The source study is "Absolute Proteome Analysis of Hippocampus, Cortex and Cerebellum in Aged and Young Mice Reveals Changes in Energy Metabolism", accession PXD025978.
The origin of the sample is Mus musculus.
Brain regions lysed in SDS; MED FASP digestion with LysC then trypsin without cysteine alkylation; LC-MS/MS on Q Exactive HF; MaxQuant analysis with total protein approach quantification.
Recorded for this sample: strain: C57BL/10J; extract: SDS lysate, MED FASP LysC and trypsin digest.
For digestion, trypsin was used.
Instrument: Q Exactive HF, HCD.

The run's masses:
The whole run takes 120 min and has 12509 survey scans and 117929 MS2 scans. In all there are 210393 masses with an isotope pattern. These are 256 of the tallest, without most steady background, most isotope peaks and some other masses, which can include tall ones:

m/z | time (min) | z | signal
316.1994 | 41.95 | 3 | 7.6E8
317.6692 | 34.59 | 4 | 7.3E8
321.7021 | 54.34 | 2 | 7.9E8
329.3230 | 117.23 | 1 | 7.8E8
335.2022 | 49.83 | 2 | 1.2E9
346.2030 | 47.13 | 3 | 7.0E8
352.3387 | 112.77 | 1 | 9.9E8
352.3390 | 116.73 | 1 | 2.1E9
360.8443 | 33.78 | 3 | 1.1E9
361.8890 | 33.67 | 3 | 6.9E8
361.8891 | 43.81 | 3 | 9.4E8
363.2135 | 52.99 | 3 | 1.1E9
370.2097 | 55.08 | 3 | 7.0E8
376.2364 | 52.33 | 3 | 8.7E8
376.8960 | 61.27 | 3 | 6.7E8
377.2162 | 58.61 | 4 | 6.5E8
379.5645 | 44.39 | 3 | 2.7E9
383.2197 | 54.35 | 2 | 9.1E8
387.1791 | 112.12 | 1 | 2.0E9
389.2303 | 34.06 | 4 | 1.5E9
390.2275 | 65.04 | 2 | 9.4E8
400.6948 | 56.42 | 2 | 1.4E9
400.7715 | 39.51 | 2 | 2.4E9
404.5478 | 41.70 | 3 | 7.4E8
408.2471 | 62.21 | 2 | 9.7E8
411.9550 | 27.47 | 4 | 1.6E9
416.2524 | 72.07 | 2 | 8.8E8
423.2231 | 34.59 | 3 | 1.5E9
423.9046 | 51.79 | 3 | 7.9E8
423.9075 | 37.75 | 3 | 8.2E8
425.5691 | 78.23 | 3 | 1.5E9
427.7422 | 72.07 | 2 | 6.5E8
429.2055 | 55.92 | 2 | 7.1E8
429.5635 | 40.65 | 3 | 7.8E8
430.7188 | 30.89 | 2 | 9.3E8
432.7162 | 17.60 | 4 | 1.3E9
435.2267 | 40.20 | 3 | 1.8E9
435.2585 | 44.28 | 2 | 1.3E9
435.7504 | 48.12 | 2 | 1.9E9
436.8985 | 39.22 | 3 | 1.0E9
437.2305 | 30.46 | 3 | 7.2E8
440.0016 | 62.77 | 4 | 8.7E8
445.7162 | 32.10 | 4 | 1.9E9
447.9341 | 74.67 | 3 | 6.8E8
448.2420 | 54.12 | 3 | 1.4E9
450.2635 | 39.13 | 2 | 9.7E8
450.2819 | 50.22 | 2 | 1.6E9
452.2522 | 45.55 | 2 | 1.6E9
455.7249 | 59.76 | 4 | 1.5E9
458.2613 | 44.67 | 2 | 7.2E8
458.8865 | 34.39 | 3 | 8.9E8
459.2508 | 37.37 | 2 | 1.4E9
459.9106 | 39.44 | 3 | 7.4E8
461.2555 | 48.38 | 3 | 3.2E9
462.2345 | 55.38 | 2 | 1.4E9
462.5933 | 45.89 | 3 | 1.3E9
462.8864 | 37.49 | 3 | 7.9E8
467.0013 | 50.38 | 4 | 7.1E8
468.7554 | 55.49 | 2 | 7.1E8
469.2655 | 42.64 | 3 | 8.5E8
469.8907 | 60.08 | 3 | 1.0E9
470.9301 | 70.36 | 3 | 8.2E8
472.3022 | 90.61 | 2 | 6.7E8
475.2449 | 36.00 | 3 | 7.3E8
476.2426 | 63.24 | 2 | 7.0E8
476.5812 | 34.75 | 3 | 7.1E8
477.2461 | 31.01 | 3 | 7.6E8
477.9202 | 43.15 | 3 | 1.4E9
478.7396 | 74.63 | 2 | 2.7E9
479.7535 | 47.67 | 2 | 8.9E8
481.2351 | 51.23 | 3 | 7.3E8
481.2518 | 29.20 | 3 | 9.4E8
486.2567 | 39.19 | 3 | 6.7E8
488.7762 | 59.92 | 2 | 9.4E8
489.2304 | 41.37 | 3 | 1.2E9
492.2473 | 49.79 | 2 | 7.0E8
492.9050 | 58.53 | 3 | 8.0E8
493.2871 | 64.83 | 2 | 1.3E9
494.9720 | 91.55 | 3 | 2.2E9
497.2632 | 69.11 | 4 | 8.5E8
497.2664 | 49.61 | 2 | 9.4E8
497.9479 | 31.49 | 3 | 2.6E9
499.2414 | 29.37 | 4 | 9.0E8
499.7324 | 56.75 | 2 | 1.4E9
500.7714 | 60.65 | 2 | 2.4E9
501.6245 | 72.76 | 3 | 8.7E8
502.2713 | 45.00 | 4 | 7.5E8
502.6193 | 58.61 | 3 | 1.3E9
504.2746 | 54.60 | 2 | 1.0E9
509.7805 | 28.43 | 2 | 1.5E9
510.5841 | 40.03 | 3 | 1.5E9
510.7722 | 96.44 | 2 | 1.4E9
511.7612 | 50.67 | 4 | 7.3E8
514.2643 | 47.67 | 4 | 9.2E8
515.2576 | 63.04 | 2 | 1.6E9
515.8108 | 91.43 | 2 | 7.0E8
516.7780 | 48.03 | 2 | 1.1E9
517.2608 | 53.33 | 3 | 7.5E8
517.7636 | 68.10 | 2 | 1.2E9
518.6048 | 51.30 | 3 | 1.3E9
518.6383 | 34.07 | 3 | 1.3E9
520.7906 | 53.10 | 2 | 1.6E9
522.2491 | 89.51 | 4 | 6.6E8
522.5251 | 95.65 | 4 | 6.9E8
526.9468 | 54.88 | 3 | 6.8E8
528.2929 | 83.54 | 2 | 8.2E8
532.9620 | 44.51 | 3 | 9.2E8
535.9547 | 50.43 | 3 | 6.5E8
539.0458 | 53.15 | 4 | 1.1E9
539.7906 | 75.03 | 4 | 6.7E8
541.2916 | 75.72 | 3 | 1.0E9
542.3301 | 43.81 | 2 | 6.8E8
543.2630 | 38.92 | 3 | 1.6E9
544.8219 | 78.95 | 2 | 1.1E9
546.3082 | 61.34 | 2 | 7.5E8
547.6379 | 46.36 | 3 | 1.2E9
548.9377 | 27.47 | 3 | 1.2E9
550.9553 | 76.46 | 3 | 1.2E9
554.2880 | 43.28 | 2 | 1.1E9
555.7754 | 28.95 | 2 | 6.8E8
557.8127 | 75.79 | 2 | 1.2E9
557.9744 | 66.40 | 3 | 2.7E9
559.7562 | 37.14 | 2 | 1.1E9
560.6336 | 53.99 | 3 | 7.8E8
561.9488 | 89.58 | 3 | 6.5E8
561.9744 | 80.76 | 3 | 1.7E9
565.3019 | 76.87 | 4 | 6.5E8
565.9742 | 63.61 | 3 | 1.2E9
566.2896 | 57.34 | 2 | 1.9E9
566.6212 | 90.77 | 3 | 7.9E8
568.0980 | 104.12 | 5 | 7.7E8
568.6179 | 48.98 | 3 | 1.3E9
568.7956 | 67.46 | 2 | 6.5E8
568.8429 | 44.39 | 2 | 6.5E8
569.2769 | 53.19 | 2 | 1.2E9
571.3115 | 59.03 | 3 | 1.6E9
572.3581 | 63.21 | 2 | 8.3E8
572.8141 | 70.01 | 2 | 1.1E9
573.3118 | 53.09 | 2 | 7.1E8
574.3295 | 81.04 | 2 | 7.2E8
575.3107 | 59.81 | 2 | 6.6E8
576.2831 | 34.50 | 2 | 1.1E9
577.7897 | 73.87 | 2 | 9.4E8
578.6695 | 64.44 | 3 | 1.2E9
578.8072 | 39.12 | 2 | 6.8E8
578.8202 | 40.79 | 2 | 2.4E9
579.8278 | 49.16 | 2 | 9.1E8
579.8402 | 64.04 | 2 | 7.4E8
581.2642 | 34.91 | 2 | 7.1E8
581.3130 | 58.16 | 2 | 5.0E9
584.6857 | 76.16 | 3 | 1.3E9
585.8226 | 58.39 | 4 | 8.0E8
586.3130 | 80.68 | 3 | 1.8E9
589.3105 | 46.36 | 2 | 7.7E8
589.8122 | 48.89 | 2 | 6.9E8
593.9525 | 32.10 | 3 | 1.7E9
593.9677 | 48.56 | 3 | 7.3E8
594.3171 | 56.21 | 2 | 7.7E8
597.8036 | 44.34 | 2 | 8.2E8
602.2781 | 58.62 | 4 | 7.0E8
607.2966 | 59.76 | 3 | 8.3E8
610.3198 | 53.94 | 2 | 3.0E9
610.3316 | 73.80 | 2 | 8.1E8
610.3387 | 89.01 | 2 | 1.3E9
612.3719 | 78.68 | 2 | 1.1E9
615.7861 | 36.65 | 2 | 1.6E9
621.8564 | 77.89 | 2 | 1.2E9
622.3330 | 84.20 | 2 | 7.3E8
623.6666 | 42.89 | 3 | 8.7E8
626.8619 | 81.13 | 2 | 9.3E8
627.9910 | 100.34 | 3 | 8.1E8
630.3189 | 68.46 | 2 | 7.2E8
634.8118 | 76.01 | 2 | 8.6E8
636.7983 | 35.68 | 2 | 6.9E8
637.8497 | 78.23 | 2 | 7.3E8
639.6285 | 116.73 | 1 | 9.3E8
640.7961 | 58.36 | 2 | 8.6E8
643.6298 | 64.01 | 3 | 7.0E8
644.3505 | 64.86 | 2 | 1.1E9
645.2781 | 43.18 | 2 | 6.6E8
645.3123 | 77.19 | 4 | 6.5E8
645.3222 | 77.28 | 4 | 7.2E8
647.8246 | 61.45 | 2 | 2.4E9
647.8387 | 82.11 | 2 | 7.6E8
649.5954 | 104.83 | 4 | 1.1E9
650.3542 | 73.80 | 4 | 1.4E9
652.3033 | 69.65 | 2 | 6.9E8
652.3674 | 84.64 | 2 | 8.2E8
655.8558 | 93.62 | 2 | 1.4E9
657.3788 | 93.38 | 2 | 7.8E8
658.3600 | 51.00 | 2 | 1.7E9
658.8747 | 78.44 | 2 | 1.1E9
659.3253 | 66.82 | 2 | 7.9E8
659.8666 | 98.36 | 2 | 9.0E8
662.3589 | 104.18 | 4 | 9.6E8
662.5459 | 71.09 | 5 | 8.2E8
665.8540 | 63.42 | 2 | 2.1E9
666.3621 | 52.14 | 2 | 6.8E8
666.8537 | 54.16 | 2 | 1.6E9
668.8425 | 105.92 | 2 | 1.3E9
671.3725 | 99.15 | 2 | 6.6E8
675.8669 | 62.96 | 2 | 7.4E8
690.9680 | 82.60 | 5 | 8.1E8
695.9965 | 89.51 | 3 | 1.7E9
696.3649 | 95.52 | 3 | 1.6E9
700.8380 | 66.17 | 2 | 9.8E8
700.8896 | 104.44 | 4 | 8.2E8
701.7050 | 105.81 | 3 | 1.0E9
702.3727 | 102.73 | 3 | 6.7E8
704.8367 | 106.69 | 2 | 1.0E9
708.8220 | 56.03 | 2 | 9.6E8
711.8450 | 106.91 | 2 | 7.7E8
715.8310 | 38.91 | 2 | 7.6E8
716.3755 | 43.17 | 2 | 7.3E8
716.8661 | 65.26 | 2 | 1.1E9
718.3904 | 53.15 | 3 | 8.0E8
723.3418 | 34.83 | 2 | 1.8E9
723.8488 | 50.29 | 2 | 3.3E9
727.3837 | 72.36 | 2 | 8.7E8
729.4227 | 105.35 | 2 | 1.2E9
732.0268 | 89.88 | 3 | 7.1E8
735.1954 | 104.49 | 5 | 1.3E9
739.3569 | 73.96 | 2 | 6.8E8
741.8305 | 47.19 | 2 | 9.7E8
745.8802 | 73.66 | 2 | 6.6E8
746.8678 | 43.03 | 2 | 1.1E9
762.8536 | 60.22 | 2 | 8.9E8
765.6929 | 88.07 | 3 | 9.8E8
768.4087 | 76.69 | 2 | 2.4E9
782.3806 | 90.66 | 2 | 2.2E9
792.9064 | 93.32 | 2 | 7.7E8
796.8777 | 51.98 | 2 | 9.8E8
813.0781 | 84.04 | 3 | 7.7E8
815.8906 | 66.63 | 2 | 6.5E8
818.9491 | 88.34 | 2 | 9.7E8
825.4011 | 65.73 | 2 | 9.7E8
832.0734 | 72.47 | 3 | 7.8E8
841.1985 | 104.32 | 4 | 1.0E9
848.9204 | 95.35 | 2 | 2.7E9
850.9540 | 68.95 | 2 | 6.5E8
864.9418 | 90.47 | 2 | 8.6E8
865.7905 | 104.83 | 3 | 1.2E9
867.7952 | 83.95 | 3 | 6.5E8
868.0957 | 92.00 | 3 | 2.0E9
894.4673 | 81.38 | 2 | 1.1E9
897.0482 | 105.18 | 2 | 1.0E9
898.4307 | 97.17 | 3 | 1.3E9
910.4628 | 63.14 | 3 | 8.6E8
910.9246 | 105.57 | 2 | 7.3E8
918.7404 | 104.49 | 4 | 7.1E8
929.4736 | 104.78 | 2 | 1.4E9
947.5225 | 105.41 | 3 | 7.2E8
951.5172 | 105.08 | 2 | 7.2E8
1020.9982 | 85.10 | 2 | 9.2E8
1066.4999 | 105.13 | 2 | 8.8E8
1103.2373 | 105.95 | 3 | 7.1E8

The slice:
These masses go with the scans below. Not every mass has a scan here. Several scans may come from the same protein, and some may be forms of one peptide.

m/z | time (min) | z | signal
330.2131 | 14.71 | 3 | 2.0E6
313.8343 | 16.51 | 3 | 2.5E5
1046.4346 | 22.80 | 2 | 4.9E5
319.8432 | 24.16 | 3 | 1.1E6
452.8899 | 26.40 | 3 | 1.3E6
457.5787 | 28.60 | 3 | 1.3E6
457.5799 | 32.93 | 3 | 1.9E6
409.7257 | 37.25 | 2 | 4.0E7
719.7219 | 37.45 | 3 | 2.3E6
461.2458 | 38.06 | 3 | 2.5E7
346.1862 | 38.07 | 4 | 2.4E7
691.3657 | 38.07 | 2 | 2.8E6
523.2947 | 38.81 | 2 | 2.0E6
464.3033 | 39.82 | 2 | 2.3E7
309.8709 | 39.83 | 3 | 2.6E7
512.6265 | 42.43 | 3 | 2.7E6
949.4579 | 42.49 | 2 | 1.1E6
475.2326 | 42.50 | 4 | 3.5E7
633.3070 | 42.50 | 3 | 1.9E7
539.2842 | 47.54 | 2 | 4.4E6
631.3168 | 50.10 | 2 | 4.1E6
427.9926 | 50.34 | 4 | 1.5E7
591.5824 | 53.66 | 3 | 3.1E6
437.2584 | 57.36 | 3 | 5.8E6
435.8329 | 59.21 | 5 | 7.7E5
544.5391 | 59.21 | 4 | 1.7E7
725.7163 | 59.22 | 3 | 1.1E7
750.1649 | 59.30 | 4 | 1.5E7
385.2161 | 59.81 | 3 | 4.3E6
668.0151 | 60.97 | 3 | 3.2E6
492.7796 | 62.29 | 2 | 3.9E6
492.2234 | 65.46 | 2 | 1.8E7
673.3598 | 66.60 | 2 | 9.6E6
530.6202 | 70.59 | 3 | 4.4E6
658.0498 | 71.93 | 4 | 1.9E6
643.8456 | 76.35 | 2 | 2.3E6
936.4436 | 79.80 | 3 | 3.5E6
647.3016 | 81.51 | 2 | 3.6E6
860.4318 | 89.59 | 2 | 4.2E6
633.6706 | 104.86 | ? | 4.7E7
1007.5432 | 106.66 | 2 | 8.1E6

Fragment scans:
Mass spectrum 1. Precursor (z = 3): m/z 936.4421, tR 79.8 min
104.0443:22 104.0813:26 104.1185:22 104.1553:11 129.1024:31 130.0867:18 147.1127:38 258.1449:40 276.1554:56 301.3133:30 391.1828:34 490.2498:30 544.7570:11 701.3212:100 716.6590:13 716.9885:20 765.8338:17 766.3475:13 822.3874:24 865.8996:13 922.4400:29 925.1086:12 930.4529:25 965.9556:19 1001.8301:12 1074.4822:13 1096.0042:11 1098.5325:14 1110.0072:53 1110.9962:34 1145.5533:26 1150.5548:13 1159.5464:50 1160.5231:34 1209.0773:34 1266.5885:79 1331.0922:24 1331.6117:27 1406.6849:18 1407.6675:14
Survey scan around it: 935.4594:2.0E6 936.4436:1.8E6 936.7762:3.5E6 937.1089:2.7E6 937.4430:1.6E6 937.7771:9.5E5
Best candidate: no peptide assigned

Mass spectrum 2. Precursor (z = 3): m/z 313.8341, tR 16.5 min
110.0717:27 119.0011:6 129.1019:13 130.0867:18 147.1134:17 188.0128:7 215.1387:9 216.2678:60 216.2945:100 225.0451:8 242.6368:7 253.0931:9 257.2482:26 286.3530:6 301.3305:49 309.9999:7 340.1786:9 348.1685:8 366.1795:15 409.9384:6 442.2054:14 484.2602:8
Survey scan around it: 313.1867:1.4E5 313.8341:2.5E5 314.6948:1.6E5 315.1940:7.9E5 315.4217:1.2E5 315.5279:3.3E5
Best candidate: no reliable match

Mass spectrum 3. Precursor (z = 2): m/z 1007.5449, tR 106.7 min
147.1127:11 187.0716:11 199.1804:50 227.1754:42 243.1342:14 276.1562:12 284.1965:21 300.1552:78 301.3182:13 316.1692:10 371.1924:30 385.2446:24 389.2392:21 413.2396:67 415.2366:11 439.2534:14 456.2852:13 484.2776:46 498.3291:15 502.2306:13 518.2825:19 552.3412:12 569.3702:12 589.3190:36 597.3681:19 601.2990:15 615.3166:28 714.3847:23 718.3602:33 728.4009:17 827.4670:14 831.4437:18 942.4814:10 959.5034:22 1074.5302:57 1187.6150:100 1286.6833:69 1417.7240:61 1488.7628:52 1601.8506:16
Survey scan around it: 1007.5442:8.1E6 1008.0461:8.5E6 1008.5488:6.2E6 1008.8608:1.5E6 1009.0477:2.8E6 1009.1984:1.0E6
Best candidate: ILGELAMVLDQIEAELEK
Confidence: firm
Next best: none
Source protein: Ganglioside-induced differentiation-associated protein 1-like 1 (Gdap1l1, Q8VE33)
Fragment matches:
- 147.1127: y1
- 276.1562: y2
- 389.2392: y3
- 518.2825: y4
- 589.3190: y5
- 718.3602: y6
- 831.4437: y7
- 959.5034: y8
- 1074.5302: y9
- 1187.6150: y10
- 1286.6833: y11
- 1417.7240: y12
- 1488.7628: y13
- 1601.8506: y14
- 227.1754: b2
- 284.1965: b3
- 413.2396: b4
- 728.4009: b7
- 827.4670: b8
- 942.4814: y8-NH3
- 199.1804: a2
- 385.2446: a4
- 187.0716: internal GE
- 243.1342: internal EL
- 300.1552: internal LGE
- 316.1692: internal LAM
- 371.1924: internal QIE
- 415.2366: internal LAMV

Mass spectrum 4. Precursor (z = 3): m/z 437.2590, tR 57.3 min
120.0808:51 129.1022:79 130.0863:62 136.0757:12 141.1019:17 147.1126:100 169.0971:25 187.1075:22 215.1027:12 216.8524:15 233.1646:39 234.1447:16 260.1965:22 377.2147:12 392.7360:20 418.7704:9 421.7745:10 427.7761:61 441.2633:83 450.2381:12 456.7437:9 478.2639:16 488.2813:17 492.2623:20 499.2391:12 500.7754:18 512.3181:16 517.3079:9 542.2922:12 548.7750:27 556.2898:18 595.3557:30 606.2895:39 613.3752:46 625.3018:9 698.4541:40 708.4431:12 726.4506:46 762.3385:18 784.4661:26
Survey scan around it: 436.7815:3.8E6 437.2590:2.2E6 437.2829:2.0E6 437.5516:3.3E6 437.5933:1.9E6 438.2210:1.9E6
Best candidate: FIPAPPSSPLRK
Confidence: good
Next best: none
Source protein: CCR4-NOT transcription complex subunit 10 (Cnot10, Q8BH15)
Fragment matches:
- 147.1126: y1
- 784.4661: y7
- 392.7360: y7++
- 441.2633: y8++
- 129.1022: y1-H2O
- 130.0863: y1-NH3
- 233.1646: a2
- 450.2381: internal PAPPS
- 120.0808: imm. F

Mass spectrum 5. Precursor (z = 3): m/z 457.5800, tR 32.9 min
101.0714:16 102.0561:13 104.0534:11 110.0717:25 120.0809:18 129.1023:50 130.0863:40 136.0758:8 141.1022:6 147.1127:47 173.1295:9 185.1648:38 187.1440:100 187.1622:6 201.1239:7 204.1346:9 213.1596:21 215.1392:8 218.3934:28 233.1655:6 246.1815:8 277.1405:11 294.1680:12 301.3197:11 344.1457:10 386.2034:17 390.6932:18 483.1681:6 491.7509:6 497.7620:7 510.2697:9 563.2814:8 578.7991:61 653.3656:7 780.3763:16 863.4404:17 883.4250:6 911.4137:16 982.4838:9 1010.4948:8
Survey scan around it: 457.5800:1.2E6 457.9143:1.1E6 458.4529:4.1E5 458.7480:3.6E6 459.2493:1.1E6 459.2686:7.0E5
Best candidate: TIHRPPYEMVK
Confidence: firm
Next best: none
Source protein: Myotubularin-related protein 12 (Mtmr12, Q80TA6)
Fragment matches:
- 147.1127: y1
- 246.1815: y2
- 863.4404: y7
- 510.2697: y8++
- 578.7991: y9++
- 386.2034: y9+++
- 215.1392: b2
- 497.7620: b8++
- 563.2814: b9++
- 129.1023: y1-H2O
- 130.0863: y1-NH3
- 187.1440: a2
- 294.1680: internal HR
- 102.0561: imm. E
- 104.0534: imm. M
- 110.0717: imm. H
- 136.0758: imm. Y

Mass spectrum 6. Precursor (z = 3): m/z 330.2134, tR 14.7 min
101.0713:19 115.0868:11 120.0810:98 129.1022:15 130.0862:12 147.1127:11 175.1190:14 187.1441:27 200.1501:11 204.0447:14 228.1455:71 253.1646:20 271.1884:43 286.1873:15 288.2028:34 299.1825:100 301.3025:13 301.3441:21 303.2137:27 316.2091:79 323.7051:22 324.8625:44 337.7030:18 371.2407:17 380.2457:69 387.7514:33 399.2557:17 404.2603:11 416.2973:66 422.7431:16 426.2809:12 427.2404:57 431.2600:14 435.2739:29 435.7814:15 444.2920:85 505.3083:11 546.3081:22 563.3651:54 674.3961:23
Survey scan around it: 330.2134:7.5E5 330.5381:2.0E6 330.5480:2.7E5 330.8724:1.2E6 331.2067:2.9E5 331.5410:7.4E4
Best candidate: TLRITTRK
Confidence: firm
Next best: none
Source protein: Small ribosomal subunit protein uS10 (Rps20, P60867)
Fragment matches:
- 147.1127: y1
- 303.2137: y2
- 404.2603: y3
- 505.3083: y4
- 387.7514: y6++
- 444.2920: y7++
- 371.2407: b3
- 129.1022: y1-H2O
- 130.0862: y1-NH3
- 286.1873: y2-NH3
- 435.7814: y7-NH3++
- 187.1441: a2

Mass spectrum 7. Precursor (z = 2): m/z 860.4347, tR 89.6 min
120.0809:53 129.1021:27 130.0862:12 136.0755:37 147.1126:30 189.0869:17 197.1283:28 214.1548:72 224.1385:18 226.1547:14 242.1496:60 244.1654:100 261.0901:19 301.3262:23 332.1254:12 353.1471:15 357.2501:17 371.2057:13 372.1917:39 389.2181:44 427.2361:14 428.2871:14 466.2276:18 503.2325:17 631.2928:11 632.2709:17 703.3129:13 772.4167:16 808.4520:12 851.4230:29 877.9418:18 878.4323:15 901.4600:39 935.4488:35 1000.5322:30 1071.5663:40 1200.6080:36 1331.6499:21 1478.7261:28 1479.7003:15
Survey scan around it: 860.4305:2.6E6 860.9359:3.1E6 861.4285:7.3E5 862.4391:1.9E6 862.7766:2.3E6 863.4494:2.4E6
Best candidate: QLFMEAVEQSEALPK
Confidence: firm
Next best: none
Source protein: Transport and Golgi organization 2 homolog (Tango2, P54797)
Fragment matches:
- 147.1126: y1
- 244.1654: y2
- 357.2501: y3
- 428.2871: y4
- 772.4167: y7
- 901.4600: y8
- 1000.5322: y9
- 1071.5663: y10
- 1200.6080: y11
- 1331.6499: y12
- 1478.7261: y13
- 242.1496: b2
- 389.2181: b3
- 129.1021: y1-H2O
- 130.0862: y1-NH3
- 226.1547: y2-H2O
- 224.1385: b2-H2O
- 371.2057: b3-H2O
- 372.1917: b3-NH3
- 503.2325: b4-NH3
- 631.2928: b5-H2O
- 632.2709: b5-NH3
- 703.3129: b6-NH3
- 214.1548: a2
- 851.4230: prec-H2O++
- 261.0901: internal ME
- 332.1254: internal MEA
- 120.0809: imm. F

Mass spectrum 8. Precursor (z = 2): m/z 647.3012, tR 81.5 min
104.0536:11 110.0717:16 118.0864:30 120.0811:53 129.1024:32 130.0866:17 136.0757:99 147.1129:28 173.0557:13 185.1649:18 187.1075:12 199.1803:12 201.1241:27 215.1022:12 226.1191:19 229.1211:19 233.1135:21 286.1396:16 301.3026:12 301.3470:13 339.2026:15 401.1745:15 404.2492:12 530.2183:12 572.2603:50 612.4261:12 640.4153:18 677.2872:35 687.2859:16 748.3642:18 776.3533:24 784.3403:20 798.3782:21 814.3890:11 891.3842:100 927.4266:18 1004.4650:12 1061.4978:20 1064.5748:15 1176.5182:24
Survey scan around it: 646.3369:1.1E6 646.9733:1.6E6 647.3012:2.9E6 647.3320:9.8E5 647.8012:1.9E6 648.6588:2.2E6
Best candidate: REDEFVDLGDV
Confidence: firm
Next best: none
Source protein: Myotubularin-related protein 12 (Mtmr12, Q80TA6)
Fragment matches:
- 118.0864: y1
- 233.1135: y2
- 401.1745: b3
- 530.2183: b4
- 677.2872: b5
- 776.3533: b6
- 891.3842: b7
- 1004.4650: b8
- 1061.4978: b9
- 1176.5182: b10
- 215.1022: y2-H2O
- 748.3642: a6
- 286.1396: internal DLG
- 120.0811: imm. F

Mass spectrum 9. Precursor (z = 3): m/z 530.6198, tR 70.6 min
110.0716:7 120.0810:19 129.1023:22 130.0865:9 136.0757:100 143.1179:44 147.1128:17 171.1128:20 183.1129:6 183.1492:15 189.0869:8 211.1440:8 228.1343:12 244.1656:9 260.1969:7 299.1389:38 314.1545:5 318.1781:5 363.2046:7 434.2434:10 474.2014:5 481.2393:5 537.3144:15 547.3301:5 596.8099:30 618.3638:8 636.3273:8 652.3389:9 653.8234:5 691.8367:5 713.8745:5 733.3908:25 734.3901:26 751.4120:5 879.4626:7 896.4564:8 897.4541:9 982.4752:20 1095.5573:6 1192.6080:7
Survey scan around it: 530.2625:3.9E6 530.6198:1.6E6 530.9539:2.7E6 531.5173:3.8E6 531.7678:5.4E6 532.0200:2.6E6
Best candidate: AVLNPLCQVDYRAK
Confidence: firm
Next best: none
Source protein: Protein transport protein Sec23A (Sec23a, Q01405)
Fragment matches:
- 147.1128: y1
- 537.3144: y4
- 652.3389: y5
- 751.4120: y6
- 879.4626: y7
- 982.4752: y8
- 1095.5573: y9
- 1192.6080: y10
- 596.8099: y10++
- 653.8234: y11++
- 171.1128: b2
- 129.1023: y1-H2O
- 130.0865: y1-NH3
- 733.3908: y6-H2O
- 734.3901: y6-NH3
- 143.1179: a2
- 183.1492: internal PL-CO
- 211.1440: internal PL
- 228.1343: internal LN
- 314.1545: internal PLC
- 136.0757: imm. Y
Another precursor seems to contribute: YYDAIACLK, 2+, precursor 530.26. Ions: y2 260.1969, y3 363.2046, y4 434.2434, y5 547.3301, y6 618.3638, y8 896.4564

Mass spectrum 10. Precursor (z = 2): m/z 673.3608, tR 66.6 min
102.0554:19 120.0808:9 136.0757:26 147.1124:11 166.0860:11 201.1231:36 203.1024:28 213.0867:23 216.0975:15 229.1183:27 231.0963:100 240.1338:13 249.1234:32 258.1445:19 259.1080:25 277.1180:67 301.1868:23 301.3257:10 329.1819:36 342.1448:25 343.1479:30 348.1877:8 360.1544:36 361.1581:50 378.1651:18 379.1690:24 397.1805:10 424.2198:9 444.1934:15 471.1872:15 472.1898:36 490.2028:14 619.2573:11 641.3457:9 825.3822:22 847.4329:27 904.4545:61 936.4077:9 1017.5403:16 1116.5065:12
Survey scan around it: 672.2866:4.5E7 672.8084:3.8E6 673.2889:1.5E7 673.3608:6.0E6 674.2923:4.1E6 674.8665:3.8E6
Best candidate: ISGAIGPCVSLNSK
Confidence: firm
Next best: none
Source protein: Protein transport protein Sec23A (Sec23a, Q01405)
Fragment matches:
- 147.1124: y1
- 348.1877: y3
- 847.4329: y8
- 424.2198: y8++
- 904.4545: y9
- 1017.5403: y10
- 201.1231: b2
- 258.1445: b3
- 329.1819: b4
- 240.1338: b3-H2O
- 301.1868: a4
- 216.0975: internal SGA

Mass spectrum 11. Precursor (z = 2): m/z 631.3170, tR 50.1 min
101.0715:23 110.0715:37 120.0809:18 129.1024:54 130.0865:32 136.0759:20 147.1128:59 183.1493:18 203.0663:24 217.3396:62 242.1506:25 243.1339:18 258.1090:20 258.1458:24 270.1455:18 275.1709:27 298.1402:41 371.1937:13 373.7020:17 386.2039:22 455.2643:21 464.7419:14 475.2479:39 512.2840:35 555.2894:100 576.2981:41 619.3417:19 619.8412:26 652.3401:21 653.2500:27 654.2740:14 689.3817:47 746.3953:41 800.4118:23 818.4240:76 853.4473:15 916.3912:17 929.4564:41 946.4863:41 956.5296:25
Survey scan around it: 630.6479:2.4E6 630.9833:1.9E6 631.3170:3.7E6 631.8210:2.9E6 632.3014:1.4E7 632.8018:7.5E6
Best candidate: DSLQELTAEQK
Confidence: firm
Next best: none
Source protein: Nuclear pore complex protein Nup88 (Nup88, Q8CEC0)
Fragment matches:
- 147.1128: y1
- 275.1709: y2
- 475.2479: y4
- 576.2981: y5
- 689.3817: y6
- 818.4240: y7
- 946.4863: y8
- 203.0663: b2
- 129.1024: y1-H2O
- 130.0865: y1-NH3
- 258.1458: y2-NH3
- 386.2039: y3-H2O
- 800.4118: y7-H2O
- 929.4564: y8-NH3
- 464.7419: y8-H2O++
- 298.1402: b3-H2O
- 242.1506: internal LQ
- 243.1339: internal EL
- 258.1090: internal QE
- 371.1937: internal LQE
- 101.0715: imm. Q

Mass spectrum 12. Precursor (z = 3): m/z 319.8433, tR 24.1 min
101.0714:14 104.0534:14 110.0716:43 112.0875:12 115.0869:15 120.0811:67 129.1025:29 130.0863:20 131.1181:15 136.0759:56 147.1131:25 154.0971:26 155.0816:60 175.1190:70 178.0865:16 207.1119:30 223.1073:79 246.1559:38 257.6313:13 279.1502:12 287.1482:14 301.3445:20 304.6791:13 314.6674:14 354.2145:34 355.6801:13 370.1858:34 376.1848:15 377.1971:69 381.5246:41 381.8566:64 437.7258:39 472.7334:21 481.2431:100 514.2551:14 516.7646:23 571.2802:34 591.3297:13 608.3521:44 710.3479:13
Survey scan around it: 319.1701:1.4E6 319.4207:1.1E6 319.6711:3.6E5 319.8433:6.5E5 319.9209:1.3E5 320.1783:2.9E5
Best candidate: SYVFRGTK
Confidence: firm
Next best: none
Source protein: Protein transport protein Sec23A (Sec23a, Q01405) (or a close relative)
Fragment matches:
- 147.1131: y1
- 608.3521: y5
- 304.6791: y5++
- 354.2145: y6++
- 355.6801: b6++
- 129.1025: y1-H2O
- 130.0863: y1-NH3
- 591.3297: y5-NH3
- 223.1073: a2
- 112.0875: imm. R-NH3
- 120.0811: imm. F
- 136.0759: imm. Y

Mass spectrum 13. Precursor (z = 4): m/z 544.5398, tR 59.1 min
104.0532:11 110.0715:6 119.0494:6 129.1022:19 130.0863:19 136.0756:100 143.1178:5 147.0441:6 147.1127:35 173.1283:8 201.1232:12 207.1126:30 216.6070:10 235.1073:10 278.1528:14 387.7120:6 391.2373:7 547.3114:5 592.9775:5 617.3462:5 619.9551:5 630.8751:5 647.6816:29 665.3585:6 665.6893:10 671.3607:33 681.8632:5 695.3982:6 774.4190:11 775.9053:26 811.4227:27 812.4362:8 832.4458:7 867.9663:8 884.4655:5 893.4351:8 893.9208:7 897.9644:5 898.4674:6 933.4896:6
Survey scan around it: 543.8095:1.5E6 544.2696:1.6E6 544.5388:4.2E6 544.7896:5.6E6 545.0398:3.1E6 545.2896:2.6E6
Best candidate: YATAEIRRHLANATTDLMK
Confidence: good
Next best: none
Source protein: Ganglioside-induced differentiation-associated protein 1-like 1 (Gdap1l1, Q8VE33)
Fragment matches:
- 147.1127: y1
- 278.1528: y2
- 391.2373: y3
- 893.4351: y8
- 547.3114: y14+++
- 647.6816: y17+++
- 671.3607: y18+++
- 235.1073: b2
- 129.1022: y1-H2O
- 130.0863: y1-NH3
- 775.9053: b14-H2O++
- 207.1126: a2
- 104.0532: imm. M
- 110.0715: imm. H
- 136.0756: imm. Y

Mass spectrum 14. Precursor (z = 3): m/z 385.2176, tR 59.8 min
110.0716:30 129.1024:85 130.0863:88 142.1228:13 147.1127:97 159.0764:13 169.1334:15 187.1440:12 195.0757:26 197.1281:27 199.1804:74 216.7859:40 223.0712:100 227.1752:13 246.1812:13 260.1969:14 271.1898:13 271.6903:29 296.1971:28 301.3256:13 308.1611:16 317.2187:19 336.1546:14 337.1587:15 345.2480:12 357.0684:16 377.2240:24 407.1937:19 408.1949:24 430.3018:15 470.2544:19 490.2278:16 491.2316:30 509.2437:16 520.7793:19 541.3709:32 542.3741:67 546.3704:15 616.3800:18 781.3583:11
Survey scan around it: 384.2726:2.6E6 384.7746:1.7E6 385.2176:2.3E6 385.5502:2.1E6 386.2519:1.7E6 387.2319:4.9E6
Best candidate: LTGEHWLGLK
Confidence: firm
Next best: none
Source protein: Fibrinogen C domain-containing protein 1 (Fibcd1, A2AV25)
Fragment matches:
- 147.1127: y1
- 260.1969: y2
- 317.2187: y3
- 430.3018: y4
- 616.3800: y5
- 377.2240: y6++
- 470.2544: y8++
- 520.7793: y9++
- 129.1024: y1-H2O
- 130.0863: y1-NH3
- 197.1281: b2-H2O
- 187.1440: a2
- 110.0716: imm. H

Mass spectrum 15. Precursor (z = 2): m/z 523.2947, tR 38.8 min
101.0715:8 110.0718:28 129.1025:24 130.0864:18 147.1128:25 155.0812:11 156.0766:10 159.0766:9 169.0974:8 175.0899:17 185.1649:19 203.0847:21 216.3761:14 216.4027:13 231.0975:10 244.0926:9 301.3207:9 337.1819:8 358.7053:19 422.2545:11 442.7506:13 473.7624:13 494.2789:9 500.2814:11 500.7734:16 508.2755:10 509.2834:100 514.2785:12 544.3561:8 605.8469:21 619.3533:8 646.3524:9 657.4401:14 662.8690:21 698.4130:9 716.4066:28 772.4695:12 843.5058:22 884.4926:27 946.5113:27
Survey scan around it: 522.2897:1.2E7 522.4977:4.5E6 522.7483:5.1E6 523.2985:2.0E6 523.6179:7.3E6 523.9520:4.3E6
Best candidate: VCADLIRGAK
Confidence: firm
Next best: none
Source protein: Small ribosomal subunit protein uS10 (Rps20, P60867)
Fragment matches:
- 147.1128: y1
- 544.3561: y5
- 657.4401: y6
- 772.4695: y7
- 843.5058: y8
- 422.2545: y8++
- 946.5113: y9
- 473.7624: y9++
- 203.0847: b2
- 129.1025: y1-H2O
- 130.0864: y1-NH3
- 175.0899: a2

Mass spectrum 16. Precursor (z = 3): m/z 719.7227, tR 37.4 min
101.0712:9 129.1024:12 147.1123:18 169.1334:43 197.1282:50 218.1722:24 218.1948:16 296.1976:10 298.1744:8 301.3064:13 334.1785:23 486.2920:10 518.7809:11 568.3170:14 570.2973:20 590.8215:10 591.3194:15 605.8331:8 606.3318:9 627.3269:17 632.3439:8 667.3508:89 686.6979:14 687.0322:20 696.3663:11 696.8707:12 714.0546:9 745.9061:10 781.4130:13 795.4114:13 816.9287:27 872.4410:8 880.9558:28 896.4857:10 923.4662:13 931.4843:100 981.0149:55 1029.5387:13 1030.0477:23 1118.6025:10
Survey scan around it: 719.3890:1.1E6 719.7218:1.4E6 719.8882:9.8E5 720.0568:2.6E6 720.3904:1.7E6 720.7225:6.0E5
Best candidate: VPVTQATRGPQVQQPPPSNR
Confidence: firm
Next best: none
Source protein: Protein transport protein Sec23A (Sec23a, Q01405)
Fragment matches:
- 570.2973: y5
- 667.3508: y6
- 334.1785: y6++
- 795.4114: y7
- 923.4662: y8
- 781.4130: y14++
- 816.9287: y15++
- 880.9558: y16++
- 931.4843: y17++
- 981.0149: y18++
- 1029.5387: y19++
- 686.6979: y19+++
- 197.1282: b2
- 296.1976: b3
- 568.3170: b11++
- 745.9061: b14++
- 872.4410: y16-NH3++
- 1118.6025: b11-NH3
- 169.1334: a2
- 298.1744: internal PVT
- 101.0712: imm. Q
- 687.0322: y19+++ iso1
- 1030.0477: y19++ iso1

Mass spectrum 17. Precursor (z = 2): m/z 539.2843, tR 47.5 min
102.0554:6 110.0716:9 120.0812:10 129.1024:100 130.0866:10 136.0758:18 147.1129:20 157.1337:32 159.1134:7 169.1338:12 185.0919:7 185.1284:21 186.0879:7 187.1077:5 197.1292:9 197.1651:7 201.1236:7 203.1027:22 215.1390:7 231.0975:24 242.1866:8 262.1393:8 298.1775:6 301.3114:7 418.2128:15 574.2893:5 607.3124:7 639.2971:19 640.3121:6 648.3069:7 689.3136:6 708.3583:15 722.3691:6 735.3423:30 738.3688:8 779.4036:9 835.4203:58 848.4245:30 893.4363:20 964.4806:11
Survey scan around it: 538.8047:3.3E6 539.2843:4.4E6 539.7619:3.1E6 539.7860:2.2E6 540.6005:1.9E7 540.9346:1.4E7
Best candidate: LANATTDLMK
Confidence: firm
Next best: none
Source protein: Ganglioside-induced differentiation-associated protein 1-like 1 (Gdap1l1, Q8VE33)
Fragment matches:
- 147.1129: y1
- 607.3124: y5
- 708.3583: y6
- 779.4036: y7
- 893.4363: y8
- 964.4806: y9
- 185.1284: b2
- 129.1024: y1-H2O
- 130.0866: y1-NH3
- 157.1337: a2

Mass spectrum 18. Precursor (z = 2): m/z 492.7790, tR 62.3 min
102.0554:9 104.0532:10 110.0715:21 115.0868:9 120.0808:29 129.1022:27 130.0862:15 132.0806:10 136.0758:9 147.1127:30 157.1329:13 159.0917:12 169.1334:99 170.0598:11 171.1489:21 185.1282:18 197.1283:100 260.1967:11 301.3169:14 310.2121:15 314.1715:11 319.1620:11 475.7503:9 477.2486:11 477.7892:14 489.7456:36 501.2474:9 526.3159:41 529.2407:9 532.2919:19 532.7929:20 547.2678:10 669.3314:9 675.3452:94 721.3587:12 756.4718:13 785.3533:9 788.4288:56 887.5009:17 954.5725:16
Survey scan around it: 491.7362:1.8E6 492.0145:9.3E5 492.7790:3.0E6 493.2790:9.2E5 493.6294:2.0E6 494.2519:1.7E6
Best candidate: PVLPTSGWK
Confidence: firm
Next best: none
Source protein: Myotubularin-related protein 12 (Mtmr12, Q80TA6)
Fragment matches:
- 147.1127: y1
- 477.2486: y4
- 675.3452: y6
- 788.4288: y7
- 887.5009: y8
- 197.1283: b2
- 310.2121: b3
- 129.1022: y1-H2O
- 130.0862: y1-NH3
- 169.1334: a2
- 529.2407: internal PTSGW
- 159.0917: imm. W

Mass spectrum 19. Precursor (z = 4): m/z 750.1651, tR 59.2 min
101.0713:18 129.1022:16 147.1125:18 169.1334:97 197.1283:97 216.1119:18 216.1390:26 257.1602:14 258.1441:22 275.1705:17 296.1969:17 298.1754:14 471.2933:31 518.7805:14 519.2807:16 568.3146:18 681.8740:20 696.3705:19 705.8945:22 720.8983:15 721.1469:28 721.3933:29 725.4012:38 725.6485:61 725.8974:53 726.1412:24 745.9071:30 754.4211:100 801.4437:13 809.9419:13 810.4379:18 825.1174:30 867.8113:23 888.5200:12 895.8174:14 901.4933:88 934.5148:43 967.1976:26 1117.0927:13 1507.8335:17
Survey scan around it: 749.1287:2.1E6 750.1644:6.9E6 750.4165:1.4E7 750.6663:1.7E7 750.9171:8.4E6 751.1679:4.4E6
Against scan 16, the neutral mass is about 840.49 Da heavier. Recurring here: scan 16's b2, b3, b11++ and b14++. Shifted by that mass, divided by the ion's charge: that scan's y6 to 1507.8335 (y13 here), y6++ to 754.4211 (y13++ here).
Best candidate: VPVTQATRGPQVQQPPPSNRFLQPVQK
Confidence: good
Next best: none
Source protein: Protein transport protein Sec23A (Sec23a, Q01405)
Fragment matches:
- 147.1125: y1
- 275.1705: y2
- 471.2933: y4
- 705.8945: y12++
- 1507.8335: y13
- 754.4211: y13++
- 801.4437: y21+++
- 825.1174: y22+++
- 867.8113: y23+++
- 901.4933: y24+++
- 934.5148: y25+++
- 725.4012: y26++++
- 197.1283: b2
- 296.1969: b3
- 568.3146: b11++
- 681.8740: b13++
- 745.9071: b14++
- 129.1022: y1-H2O
- 257.1602: y2-H2O
- 258.1441: y2-NH3
- 809.9419: y14-NH3++
- 169.1334: a2
- 298.1754: internal PVT
- 101.0713: imm. Q
- 725.6485: y26++++ iso1
- 725.8974: y26++++ iso2
- 810.4379: y14-NH3++ iso1

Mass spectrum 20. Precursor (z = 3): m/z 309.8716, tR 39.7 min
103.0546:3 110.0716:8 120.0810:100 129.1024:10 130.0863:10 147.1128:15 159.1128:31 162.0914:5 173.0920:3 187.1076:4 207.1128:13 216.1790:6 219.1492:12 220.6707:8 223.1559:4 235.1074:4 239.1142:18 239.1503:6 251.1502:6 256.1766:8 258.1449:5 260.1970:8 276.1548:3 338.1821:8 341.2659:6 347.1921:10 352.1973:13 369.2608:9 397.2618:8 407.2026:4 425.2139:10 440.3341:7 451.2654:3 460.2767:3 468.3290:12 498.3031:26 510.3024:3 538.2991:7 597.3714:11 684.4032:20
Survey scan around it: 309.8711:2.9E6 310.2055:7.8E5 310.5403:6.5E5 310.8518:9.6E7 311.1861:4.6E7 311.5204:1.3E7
Best candidate: VRLVIAEK
Confidence: firm
Next best: none
Source protein: Ganglioside-induced differentiation-associated protein 1-like 1 (Gdap1l1, Q8VE33) (or a close relative)
Fragment matches:
- 147.1128: y1
- 276.1548: y2
- 347.1921: y3
- 460.2767: y4
- 256.1766: b2
- 369.2608: b3
- 468.3290: b4
- 129.1024: y1-H2O
- 130.0863: y1-NH3
- 258.1449: y2-H2O
- 239.1503: b2-NH3
- 120.0810: b2-NH3++
- 341.2659: a3
- 440.3341: a4

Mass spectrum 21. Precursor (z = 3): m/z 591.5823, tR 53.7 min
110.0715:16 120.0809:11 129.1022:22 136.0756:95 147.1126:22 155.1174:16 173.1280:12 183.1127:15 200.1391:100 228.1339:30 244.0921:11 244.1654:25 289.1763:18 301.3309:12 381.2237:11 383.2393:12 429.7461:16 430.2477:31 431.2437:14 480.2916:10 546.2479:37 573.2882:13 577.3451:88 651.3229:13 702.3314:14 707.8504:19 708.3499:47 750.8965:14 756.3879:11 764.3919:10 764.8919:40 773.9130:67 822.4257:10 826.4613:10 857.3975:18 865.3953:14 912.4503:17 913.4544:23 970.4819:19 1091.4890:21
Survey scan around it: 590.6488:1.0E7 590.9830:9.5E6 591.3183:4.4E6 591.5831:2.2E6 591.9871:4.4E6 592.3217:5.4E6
Best candidate: SGYQDMPEYENFRH
Confidence: good
Next best: none
Source protein: Protein transport protein Sec23A (Sec23a, Q01405)
Fragment matches:
- 573.2882: y4
- 702.3314: y5
- 865.3953: y6
- 1091.4890: y8
- 546.2479: y8++
- 110.0715: imm. H
- 120.0809: imm. F
- 136.0756: imm. Y

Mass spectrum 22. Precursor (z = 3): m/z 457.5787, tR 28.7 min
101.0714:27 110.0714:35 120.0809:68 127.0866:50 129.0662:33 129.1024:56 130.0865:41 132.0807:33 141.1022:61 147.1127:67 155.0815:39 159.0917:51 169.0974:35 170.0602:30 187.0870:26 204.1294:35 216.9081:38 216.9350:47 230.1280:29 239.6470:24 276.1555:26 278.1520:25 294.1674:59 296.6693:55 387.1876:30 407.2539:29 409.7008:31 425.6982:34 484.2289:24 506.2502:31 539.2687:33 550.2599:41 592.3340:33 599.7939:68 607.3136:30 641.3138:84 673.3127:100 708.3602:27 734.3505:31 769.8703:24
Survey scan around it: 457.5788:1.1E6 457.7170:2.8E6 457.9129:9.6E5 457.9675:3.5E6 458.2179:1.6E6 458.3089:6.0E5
Compared with scan 17, this peptide measures about 293.16 Da heavier. The peaks in common include scan 17's y1, y5 and y6.
Best candidate: RHLANATTDLMK
Confidence: firm
Next best: none
Source protein: Ganglioside-induced differentiation-associated protein 1-like 1 (Gdap1l1, Q8VE33)
Fragment matches:
- 147.1127: y1
- 278.1520: y2
- 607.3136: y5
- 708.3602: y6
- 294.1674: b2
- 407.2539: b3
- 204.1294: b3++
- 239.6470: b4++
- 592.3340: b5
- 296.6693: b5++
- 129.1024: y1-H2O
- 130.0865: y1-NH3
- 276.1555: b2-H2O
- 110.0714: imm. H

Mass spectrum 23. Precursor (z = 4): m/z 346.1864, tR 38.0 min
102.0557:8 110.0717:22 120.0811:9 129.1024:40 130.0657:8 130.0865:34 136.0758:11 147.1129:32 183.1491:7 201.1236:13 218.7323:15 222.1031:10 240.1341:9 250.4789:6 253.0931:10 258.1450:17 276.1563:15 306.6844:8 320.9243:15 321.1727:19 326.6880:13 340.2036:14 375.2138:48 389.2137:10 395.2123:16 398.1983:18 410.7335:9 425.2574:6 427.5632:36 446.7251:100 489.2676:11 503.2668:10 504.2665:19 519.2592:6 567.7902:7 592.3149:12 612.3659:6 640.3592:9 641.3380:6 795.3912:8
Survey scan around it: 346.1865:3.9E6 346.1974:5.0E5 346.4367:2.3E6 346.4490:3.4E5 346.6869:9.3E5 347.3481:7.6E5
Best candidate: TPIRSWHDIEK
Confidence: firm
Next best: none
Source protein: Protein transport protein Sec23A (Sec23a, Q01405) (or a close relative)
Fragment matches:
- 147.1129: y1
- 276.1563: y2
- 504.2665: y4
- 592.3149: y9++
- 395.2123: y9+++
- 427.5632: y10+++
- 320.9243: y10++++
- 129.1024: y1-H2O
- 130.0865: y1-NH3
- 258.1450: y2-H2O
- 130.0657: y2-NH3++
- 640.3592: internal PIRSW
- 102.0557: imm. E
- 110.0717: imm. H
- 321.1727: y10++++ iso1

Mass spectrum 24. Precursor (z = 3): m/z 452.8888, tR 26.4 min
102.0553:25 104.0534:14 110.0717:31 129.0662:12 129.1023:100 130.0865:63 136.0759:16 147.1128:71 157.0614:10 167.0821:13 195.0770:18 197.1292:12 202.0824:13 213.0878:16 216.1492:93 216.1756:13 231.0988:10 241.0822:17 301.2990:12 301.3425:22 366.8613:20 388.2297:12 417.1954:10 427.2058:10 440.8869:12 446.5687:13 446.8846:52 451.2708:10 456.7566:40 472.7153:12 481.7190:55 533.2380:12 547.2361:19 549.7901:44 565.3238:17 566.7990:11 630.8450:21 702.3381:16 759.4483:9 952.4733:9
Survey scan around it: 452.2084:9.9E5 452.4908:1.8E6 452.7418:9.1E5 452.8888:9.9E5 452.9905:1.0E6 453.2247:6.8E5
Best candidate: EEGEHIREMVK
Confidence: good
Next best: none
Source protein: Nuclear pore complex protein Nup88 (Nup88, Q8CEC0)
Fragment matches:
- 147.1128: y1
- 388.2297: y6++
- 456.7566: y7++
- 549.7901: y9++
- 366.8613: y9+++
- 129.1023: y1-H2O
- 130.0865: y1-NH3
- 241.0822: b2-H2O
- 417.1954: b7-H2O++
- 481.7190: b8-H2O++
- 547.2361: b9-H2O++
- 102.0553: a1
- 231.0988: a2
- 446.8846: prec-H2O+++
- 104.0534: imm. M
- 110.0717: imm. H

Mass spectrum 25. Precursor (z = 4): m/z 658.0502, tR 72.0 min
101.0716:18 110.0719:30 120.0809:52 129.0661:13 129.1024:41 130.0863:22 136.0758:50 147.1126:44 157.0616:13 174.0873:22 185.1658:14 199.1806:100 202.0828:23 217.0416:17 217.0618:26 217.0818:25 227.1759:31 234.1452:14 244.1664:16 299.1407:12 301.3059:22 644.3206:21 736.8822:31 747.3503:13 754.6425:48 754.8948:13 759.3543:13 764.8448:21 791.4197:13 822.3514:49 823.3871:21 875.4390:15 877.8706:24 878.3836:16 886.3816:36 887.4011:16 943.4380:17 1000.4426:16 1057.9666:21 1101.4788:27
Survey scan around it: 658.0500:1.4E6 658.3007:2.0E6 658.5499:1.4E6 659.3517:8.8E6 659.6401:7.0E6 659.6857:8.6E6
Best candidate: LINSSDDLQDSSREFYDSWHSK
Confidence: firm
Next best: none
Source protein: Myotubularin-related protein 12 (Mtmr12, Q80TA6)
Fragment matches:
- 147.1126: y1
- 234.1452: y2
- 644.3206: y5
- 759.3543: y6
- 764.8448: y12++
- 822.3514: y13++
- 886.3816: y14++
- 1000.4426: y16++
- 1057.9666: y17++
- 1101.4788: y18++
- 227.1759: b2
- 129.1024: y1-H2O
- 130.0863: y1-NH3
- 877.8706: y14-NH3++
- 199.1806: a2
- 174.0873: internal NS-CO
- 202.0828: internal NS
- 101.0716: imm. Q
- 110.0719: imm. H
- 120.0809: imm. F
- 136.0758: imm. Y

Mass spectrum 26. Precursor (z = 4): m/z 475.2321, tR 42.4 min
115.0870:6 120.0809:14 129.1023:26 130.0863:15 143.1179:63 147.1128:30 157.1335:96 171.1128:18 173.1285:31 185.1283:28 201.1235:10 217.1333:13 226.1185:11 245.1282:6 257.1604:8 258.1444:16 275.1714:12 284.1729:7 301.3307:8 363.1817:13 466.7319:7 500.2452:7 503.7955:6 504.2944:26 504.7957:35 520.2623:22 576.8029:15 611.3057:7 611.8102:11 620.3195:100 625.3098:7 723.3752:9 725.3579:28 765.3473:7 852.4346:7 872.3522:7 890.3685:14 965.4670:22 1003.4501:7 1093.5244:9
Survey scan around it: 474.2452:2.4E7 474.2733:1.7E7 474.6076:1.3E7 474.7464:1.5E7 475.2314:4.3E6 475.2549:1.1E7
Best candidate: GLACEERDVSLPQSEHK
Confidence: good
Next best: none
Source protein: Ganglioside-induced differentiation-associated protein 1-like 1 (Gdap1l1, Q8VE33)
Fragment matches:
- 147.1128: y1
- 284.1729: y2
- 500.2452: y4
- 725.3579: y6
- 363.1817: y6++
- 171.1128: b2
- 129.1023: y1-H2O
- 130.0863: y1-NH3
- 143.1179: a2

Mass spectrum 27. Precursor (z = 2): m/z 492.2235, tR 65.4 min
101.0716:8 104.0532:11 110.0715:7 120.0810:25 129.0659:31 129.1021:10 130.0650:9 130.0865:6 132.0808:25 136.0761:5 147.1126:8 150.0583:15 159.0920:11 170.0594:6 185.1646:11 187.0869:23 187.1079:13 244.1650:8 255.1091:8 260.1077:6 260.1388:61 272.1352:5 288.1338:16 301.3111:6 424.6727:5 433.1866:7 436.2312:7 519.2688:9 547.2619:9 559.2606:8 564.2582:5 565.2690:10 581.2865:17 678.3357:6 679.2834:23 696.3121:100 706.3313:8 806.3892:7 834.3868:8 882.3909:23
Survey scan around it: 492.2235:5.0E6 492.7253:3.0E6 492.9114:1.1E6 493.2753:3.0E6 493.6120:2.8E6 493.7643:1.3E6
Best candidate: TWDRFQM
Confidence: firm
Next best: none
Source protein: Small ribosomal subunit protein uS10 (Rps20, P60867)
Fragment matches:
- 150.0583: y1
- 581.2865: y4
- 696.3121: y5
- 882.3909: y6
- 288.1338: b2
- 559.2606: b4
- 706.3313: b5
- 834.3868: b6
- 260.1077: y2-H2O
- 564.2582: y4-NH3
- 679.2834: y5-NH3
- 433.1866: y6-NH3++
- 260.1388: a2
- 678.3357: a5
- 806.3892: a6
- 272.1352: internal DR
- 547.2619: internal DRFQ
- 101.0716: imm. Q
- 104.0532: imm. M
- 120.0810: imm. F
- 159.0920: imm. W

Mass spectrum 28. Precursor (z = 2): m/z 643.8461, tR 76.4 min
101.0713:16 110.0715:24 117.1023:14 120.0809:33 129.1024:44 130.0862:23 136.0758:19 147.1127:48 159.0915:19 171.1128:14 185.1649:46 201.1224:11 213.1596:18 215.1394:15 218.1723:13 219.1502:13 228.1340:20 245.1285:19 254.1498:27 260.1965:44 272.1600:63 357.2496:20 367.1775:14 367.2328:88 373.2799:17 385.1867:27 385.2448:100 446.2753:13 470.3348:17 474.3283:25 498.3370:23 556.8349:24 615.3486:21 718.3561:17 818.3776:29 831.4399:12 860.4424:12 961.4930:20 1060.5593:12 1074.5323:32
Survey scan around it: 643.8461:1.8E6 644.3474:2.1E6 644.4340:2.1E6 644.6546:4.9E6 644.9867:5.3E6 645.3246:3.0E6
Relative to scan 3, this peptide measures about 727.40 Da lighter. Shared peaks include that scan's y1, y6, y7 and y9.
Best candidate: VLDQIEAELEK
Confidence: fair
Next best: none
Source protein: Ganglioside-induced differentiation-associated protein 1-like 1 (Gdap1l1, Q8VE33), if the peptide is right
Fragment matches:
- 147.1127: y1
- 718.3561: y6
- 831.4399: y7
- 1074.5323: y9
- 213.1596: b2
- 129.1024: y1-H2O
- 130.0862: y1-NH3
- 185.1649: a2
- 101.0713: imm. Q

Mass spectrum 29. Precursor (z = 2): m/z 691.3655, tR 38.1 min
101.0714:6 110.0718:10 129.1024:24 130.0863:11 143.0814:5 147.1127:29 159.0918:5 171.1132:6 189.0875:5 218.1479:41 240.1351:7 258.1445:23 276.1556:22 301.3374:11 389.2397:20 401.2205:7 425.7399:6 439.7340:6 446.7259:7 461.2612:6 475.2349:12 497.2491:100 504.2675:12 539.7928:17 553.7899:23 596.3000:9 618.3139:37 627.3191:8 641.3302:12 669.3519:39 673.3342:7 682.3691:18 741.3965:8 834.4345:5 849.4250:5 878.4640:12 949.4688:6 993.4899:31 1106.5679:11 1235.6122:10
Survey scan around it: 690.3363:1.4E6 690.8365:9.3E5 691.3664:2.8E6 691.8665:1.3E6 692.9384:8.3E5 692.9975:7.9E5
Same neutral mass as scan 23, in a different charge state and at about the same time. Recurring here: scan 23's y1, y2 and y4.
Best candidate: TPIRSWHDIEK
Confidence: firm
Next best: none
Source protein: Protein transport protein Sec23A (Sec23a, Q01405) (or a close relative)
Fragment matches:
- 147.1127: y1
- 276.1556: y2
- 389.2397: y3
- 504.2675: y4
- 641.3302: y5
- 741.3965: b6
- 878.4640: b7
- 439.7340: b7++
- 993.4899: b8
- 497.2491: b8++
- 1106.5679: b9
- 553.7899: b9++
- 1235.6122: b10
- 618.3139: b10++
- 129.1024: y1-H2O
- 130.0863: y1-NH3
- 258.1445: y2-H2O
- 171.1132: a2
- 110.0718: imm. H
- 159.0918: imm. W

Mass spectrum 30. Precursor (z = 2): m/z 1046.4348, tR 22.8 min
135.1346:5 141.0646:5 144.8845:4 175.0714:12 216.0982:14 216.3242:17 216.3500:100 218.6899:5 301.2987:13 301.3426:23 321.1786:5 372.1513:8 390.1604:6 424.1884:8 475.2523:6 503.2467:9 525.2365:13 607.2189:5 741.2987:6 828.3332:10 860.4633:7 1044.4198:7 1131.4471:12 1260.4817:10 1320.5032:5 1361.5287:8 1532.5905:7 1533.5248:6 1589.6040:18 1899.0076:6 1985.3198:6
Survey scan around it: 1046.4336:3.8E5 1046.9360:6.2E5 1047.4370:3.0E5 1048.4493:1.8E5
Best candidate: SSSQLGGNTESSESSETCSSK
Confidence: firm
Next best: none
Source protein: CCR4-NOT transcription complex subunit 10 (Cnot10, Q8BH15)
Fragment matches:
- 321.1786: y3
- 424.1884: y4
- 525.2365: y5
- 741.2987: y7
- 828.3332: y8
- 1044.4198: y10
- 1131.4471: y11
- 1260.4817: y12
- 1361.5287: y13
- 1532.5905: y15
- 1589.6040: y16
- 175.0714: b2
- 390.1604: b4
- 503.2467: b5
- 372.1513: b4-H2O
- 475.2523: a5

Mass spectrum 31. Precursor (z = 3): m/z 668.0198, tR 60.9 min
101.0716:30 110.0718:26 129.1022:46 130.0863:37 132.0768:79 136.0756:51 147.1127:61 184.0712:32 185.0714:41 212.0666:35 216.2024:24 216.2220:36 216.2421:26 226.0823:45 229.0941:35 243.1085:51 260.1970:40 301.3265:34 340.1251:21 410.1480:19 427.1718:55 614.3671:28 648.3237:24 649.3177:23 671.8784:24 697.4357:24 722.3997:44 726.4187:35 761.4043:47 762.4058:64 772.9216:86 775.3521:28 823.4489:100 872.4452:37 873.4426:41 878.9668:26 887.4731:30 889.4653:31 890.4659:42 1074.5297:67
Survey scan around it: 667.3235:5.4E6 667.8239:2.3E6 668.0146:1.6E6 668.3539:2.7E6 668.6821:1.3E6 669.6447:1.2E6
Best candidate: NNQTTTDNLRQTLNQLK
Confidence: good
Next best: none
Source protein: CCR4-NOT transcription complex subunit 10 (Cnot10, Q8BH15)
Fragment matches:
- 147.1127: y1
- 260.1970: y2
- 614.3671: y10++
- 671.8784: y11++
- 722.3997: y12++
- 772.9216: y13++
- 823.4489: y14++
- 887.4731: y15++
- 229.0941: b2
- 129.1022: y1-H2O
- 130.0863: y1-NH3
- 878.9668: y15-NH3++
- 212.0666: b2-NH3
- 340.1251: b3-NH3
- 101.0716: imm. Q

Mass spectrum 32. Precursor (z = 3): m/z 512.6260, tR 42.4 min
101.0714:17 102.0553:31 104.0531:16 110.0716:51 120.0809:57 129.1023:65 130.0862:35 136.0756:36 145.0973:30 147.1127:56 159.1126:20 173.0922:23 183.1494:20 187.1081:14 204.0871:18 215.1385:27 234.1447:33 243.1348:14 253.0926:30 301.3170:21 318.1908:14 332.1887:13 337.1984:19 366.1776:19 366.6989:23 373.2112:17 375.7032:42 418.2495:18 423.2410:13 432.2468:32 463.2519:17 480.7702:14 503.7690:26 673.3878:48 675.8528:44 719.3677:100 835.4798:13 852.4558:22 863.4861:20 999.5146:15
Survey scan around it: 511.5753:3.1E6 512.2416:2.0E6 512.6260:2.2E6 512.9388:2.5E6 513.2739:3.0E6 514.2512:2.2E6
Best candidate: HQRQLSLPLTQSK
Confidence: firm
Next best: none
Source protein: Myotubularin-related protein 12 (Mtmr12, Q80TA6)
Fragment matches:
- 147.1127: y1
- 234.1447: y2
- 463.2519: y4
- 673.3878: y6
- 337.1984: y6++
- 332.1887: b5++
- 375.7032: b6++
- 863.4861: b7
- 432.2468: b7++
- 480.7702: b8++
- 129.1023: y1-H2O
- 130.0862: y1-NH3
- 173.0922: y3-NH3++
- 366.6989: b6-H2O++
- 423.2410: b7-H2O++
- 101.0714: imm. Q
- 110.0716: imm. H

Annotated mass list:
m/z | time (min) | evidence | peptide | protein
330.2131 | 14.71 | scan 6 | TLRITTRK | Rps20
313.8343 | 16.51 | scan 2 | unknown | -
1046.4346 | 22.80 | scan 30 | SSSQLGGNTESSESSETCSSK | Cnot10
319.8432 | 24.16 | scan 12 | SYVFRGTK | Sec23a (or a close relative)
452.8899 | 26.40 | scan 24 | EEGEHIREMVK | Nup88
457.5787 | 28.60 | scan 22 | RHLANATTDLMK | Gdap1l1
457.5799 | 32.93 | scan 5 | TIHRPPYEMVK | Mtmr12
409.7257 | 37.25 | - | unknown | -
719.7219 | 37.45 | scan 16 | VPVTQATRGPQVQQPPPSNR | Sec23a
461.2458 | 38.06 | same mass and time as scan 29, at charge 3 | TPIRSWHDIEK | Sec23a (or a close relative)
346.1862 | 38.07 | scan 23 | TPIRSWHDIEK | Sec23a (or a close relative)
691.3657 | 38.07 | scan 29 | TPIRSWHDIEK | Sec23a (or a close relative)
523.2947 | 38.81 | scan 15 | VCADLIRGAK | Rps20
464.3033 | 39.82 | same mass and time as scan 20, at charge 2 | VRLVIAEK | Gdap1l1 (or a close relative)
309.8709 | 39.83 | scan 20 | VRLVIAEK | Gdap1l1 (or a close relative)
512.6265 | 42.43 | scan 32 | HQRQLSLPLTQSK | Mtmr12
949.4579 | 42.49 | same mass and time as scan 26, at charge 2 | GLACEERDVSLPQSEHK | Gdap1l1
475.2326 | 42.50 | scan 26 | GLACEERDVSLPQSEHK | Gdap1l1
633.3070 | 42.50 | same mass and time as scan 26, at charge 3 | GLACEERDVSLPQSEHK | Gdap1l1
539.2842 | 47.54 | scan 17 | LANATTDLMK | Gdap1l1
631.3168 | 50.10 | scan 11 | DSLQELTAEQK | Nup88
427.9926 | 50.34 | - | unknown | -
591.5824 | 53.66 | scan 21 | SGYQDMPEYENFRH | Sec23a
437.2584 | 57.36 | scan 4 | FIPAPPSSPLRK | Cnot10
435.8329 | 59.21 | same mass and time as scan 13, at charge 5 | YATAEIRRHLANATTDLMK | Gdap1l1
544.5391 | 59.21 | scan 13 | YATAEIRRHLANATTDLMK | Gdap1l1
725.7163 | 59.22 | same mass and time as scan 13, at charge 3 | YATAEIRRHLANATTDLMK | Gdap1l1
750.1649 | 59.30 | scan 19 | VPVTQATRGPQVQQPPPSNRFLQPVQK | Sec23a
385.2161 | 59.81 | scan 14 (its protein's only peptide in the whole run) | LTGEHWLGLK | Fibcd1 (rests on one peptide)
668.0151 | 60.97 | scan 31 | NNQTTTDNLRQTLNQLK | Cnot10
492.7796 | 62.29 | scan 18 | PVLPTSGWK | Mtmr12
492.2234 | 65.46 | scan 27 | TWDRFQM | Rps20
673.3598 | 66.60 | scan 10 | ISGAIGPCVSLNSK | Sec23a
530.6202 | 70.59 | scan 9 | AVLNPLCQVDYRAK | Sec23a
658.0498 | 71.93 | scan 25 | LINSSDDLQDSSREFYDSWHSK | Mtmr12
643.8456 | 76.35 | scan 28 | VLDQIEAELEK (uncertain) | Gdap1l1, if the peptide is right
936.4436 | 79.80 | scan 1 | unknown | -
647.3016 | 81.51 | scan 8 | REDEFVDLGDV | Mtmr12
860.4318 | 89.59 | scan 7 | QLFMEAVEQSEALPK | Tango2
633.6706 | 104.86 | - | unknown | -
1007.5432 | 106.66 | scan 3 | ILGELAMVLDQIEAELEK | Gdap1l1

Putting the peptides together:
- Scans 3, 13, 17, 20, 22 and 26: 6 peptides of Ganglioside-induced differentiation-associated protein 1-like 1 (Gdap1l1, Q8VE33). These scans cover residues 64-88, 179-197 and 233-250 of its 370 residues. 1 of the peptides could also come from a close relative. Scan 28 may belong here too.
- Scans 4, 30 and 31: 3 peptides of CCR4-NOT transcription complex subunit 10 (Cnot10, Q8BH15). These scans cover residues 75-91, 487-507 and 514-525 of its 744 residues.
- Scans 5, 8, 18, 25 and 32: 5 peptides of Myotubularin-related protein 12 (Mtmr12, Q80TA6). These scans cover residues 303-313, 559-571, 598-619, 718-726 and 737-747 of its 747 residues.
- Scans 6, 15 and 27: 3 peptides of Small ribosomal subunit protein uS10 (Rps20, P60867). These scans cover residues 35-44, 60-67 and 76-82 of its 119 residues.
- Scans 9, 10, 12, 16, 19, 21, 23 and 29: 7 peptides of Protein transport protein Sec23A (Sec23a, Q01405). These scans cover residues 68-81, 186-193, 209-235, 308-318, 416-429 and 670-683 of its 765 residues. 2 of the peptides could also come from a close relative.
- Scans 11 and 24: 2 peptides of Nuclear pore complex protein Nup88 (Nup88, Q8CEC0). These scans cover residues 437-447 and 732-742 of its 753 residues.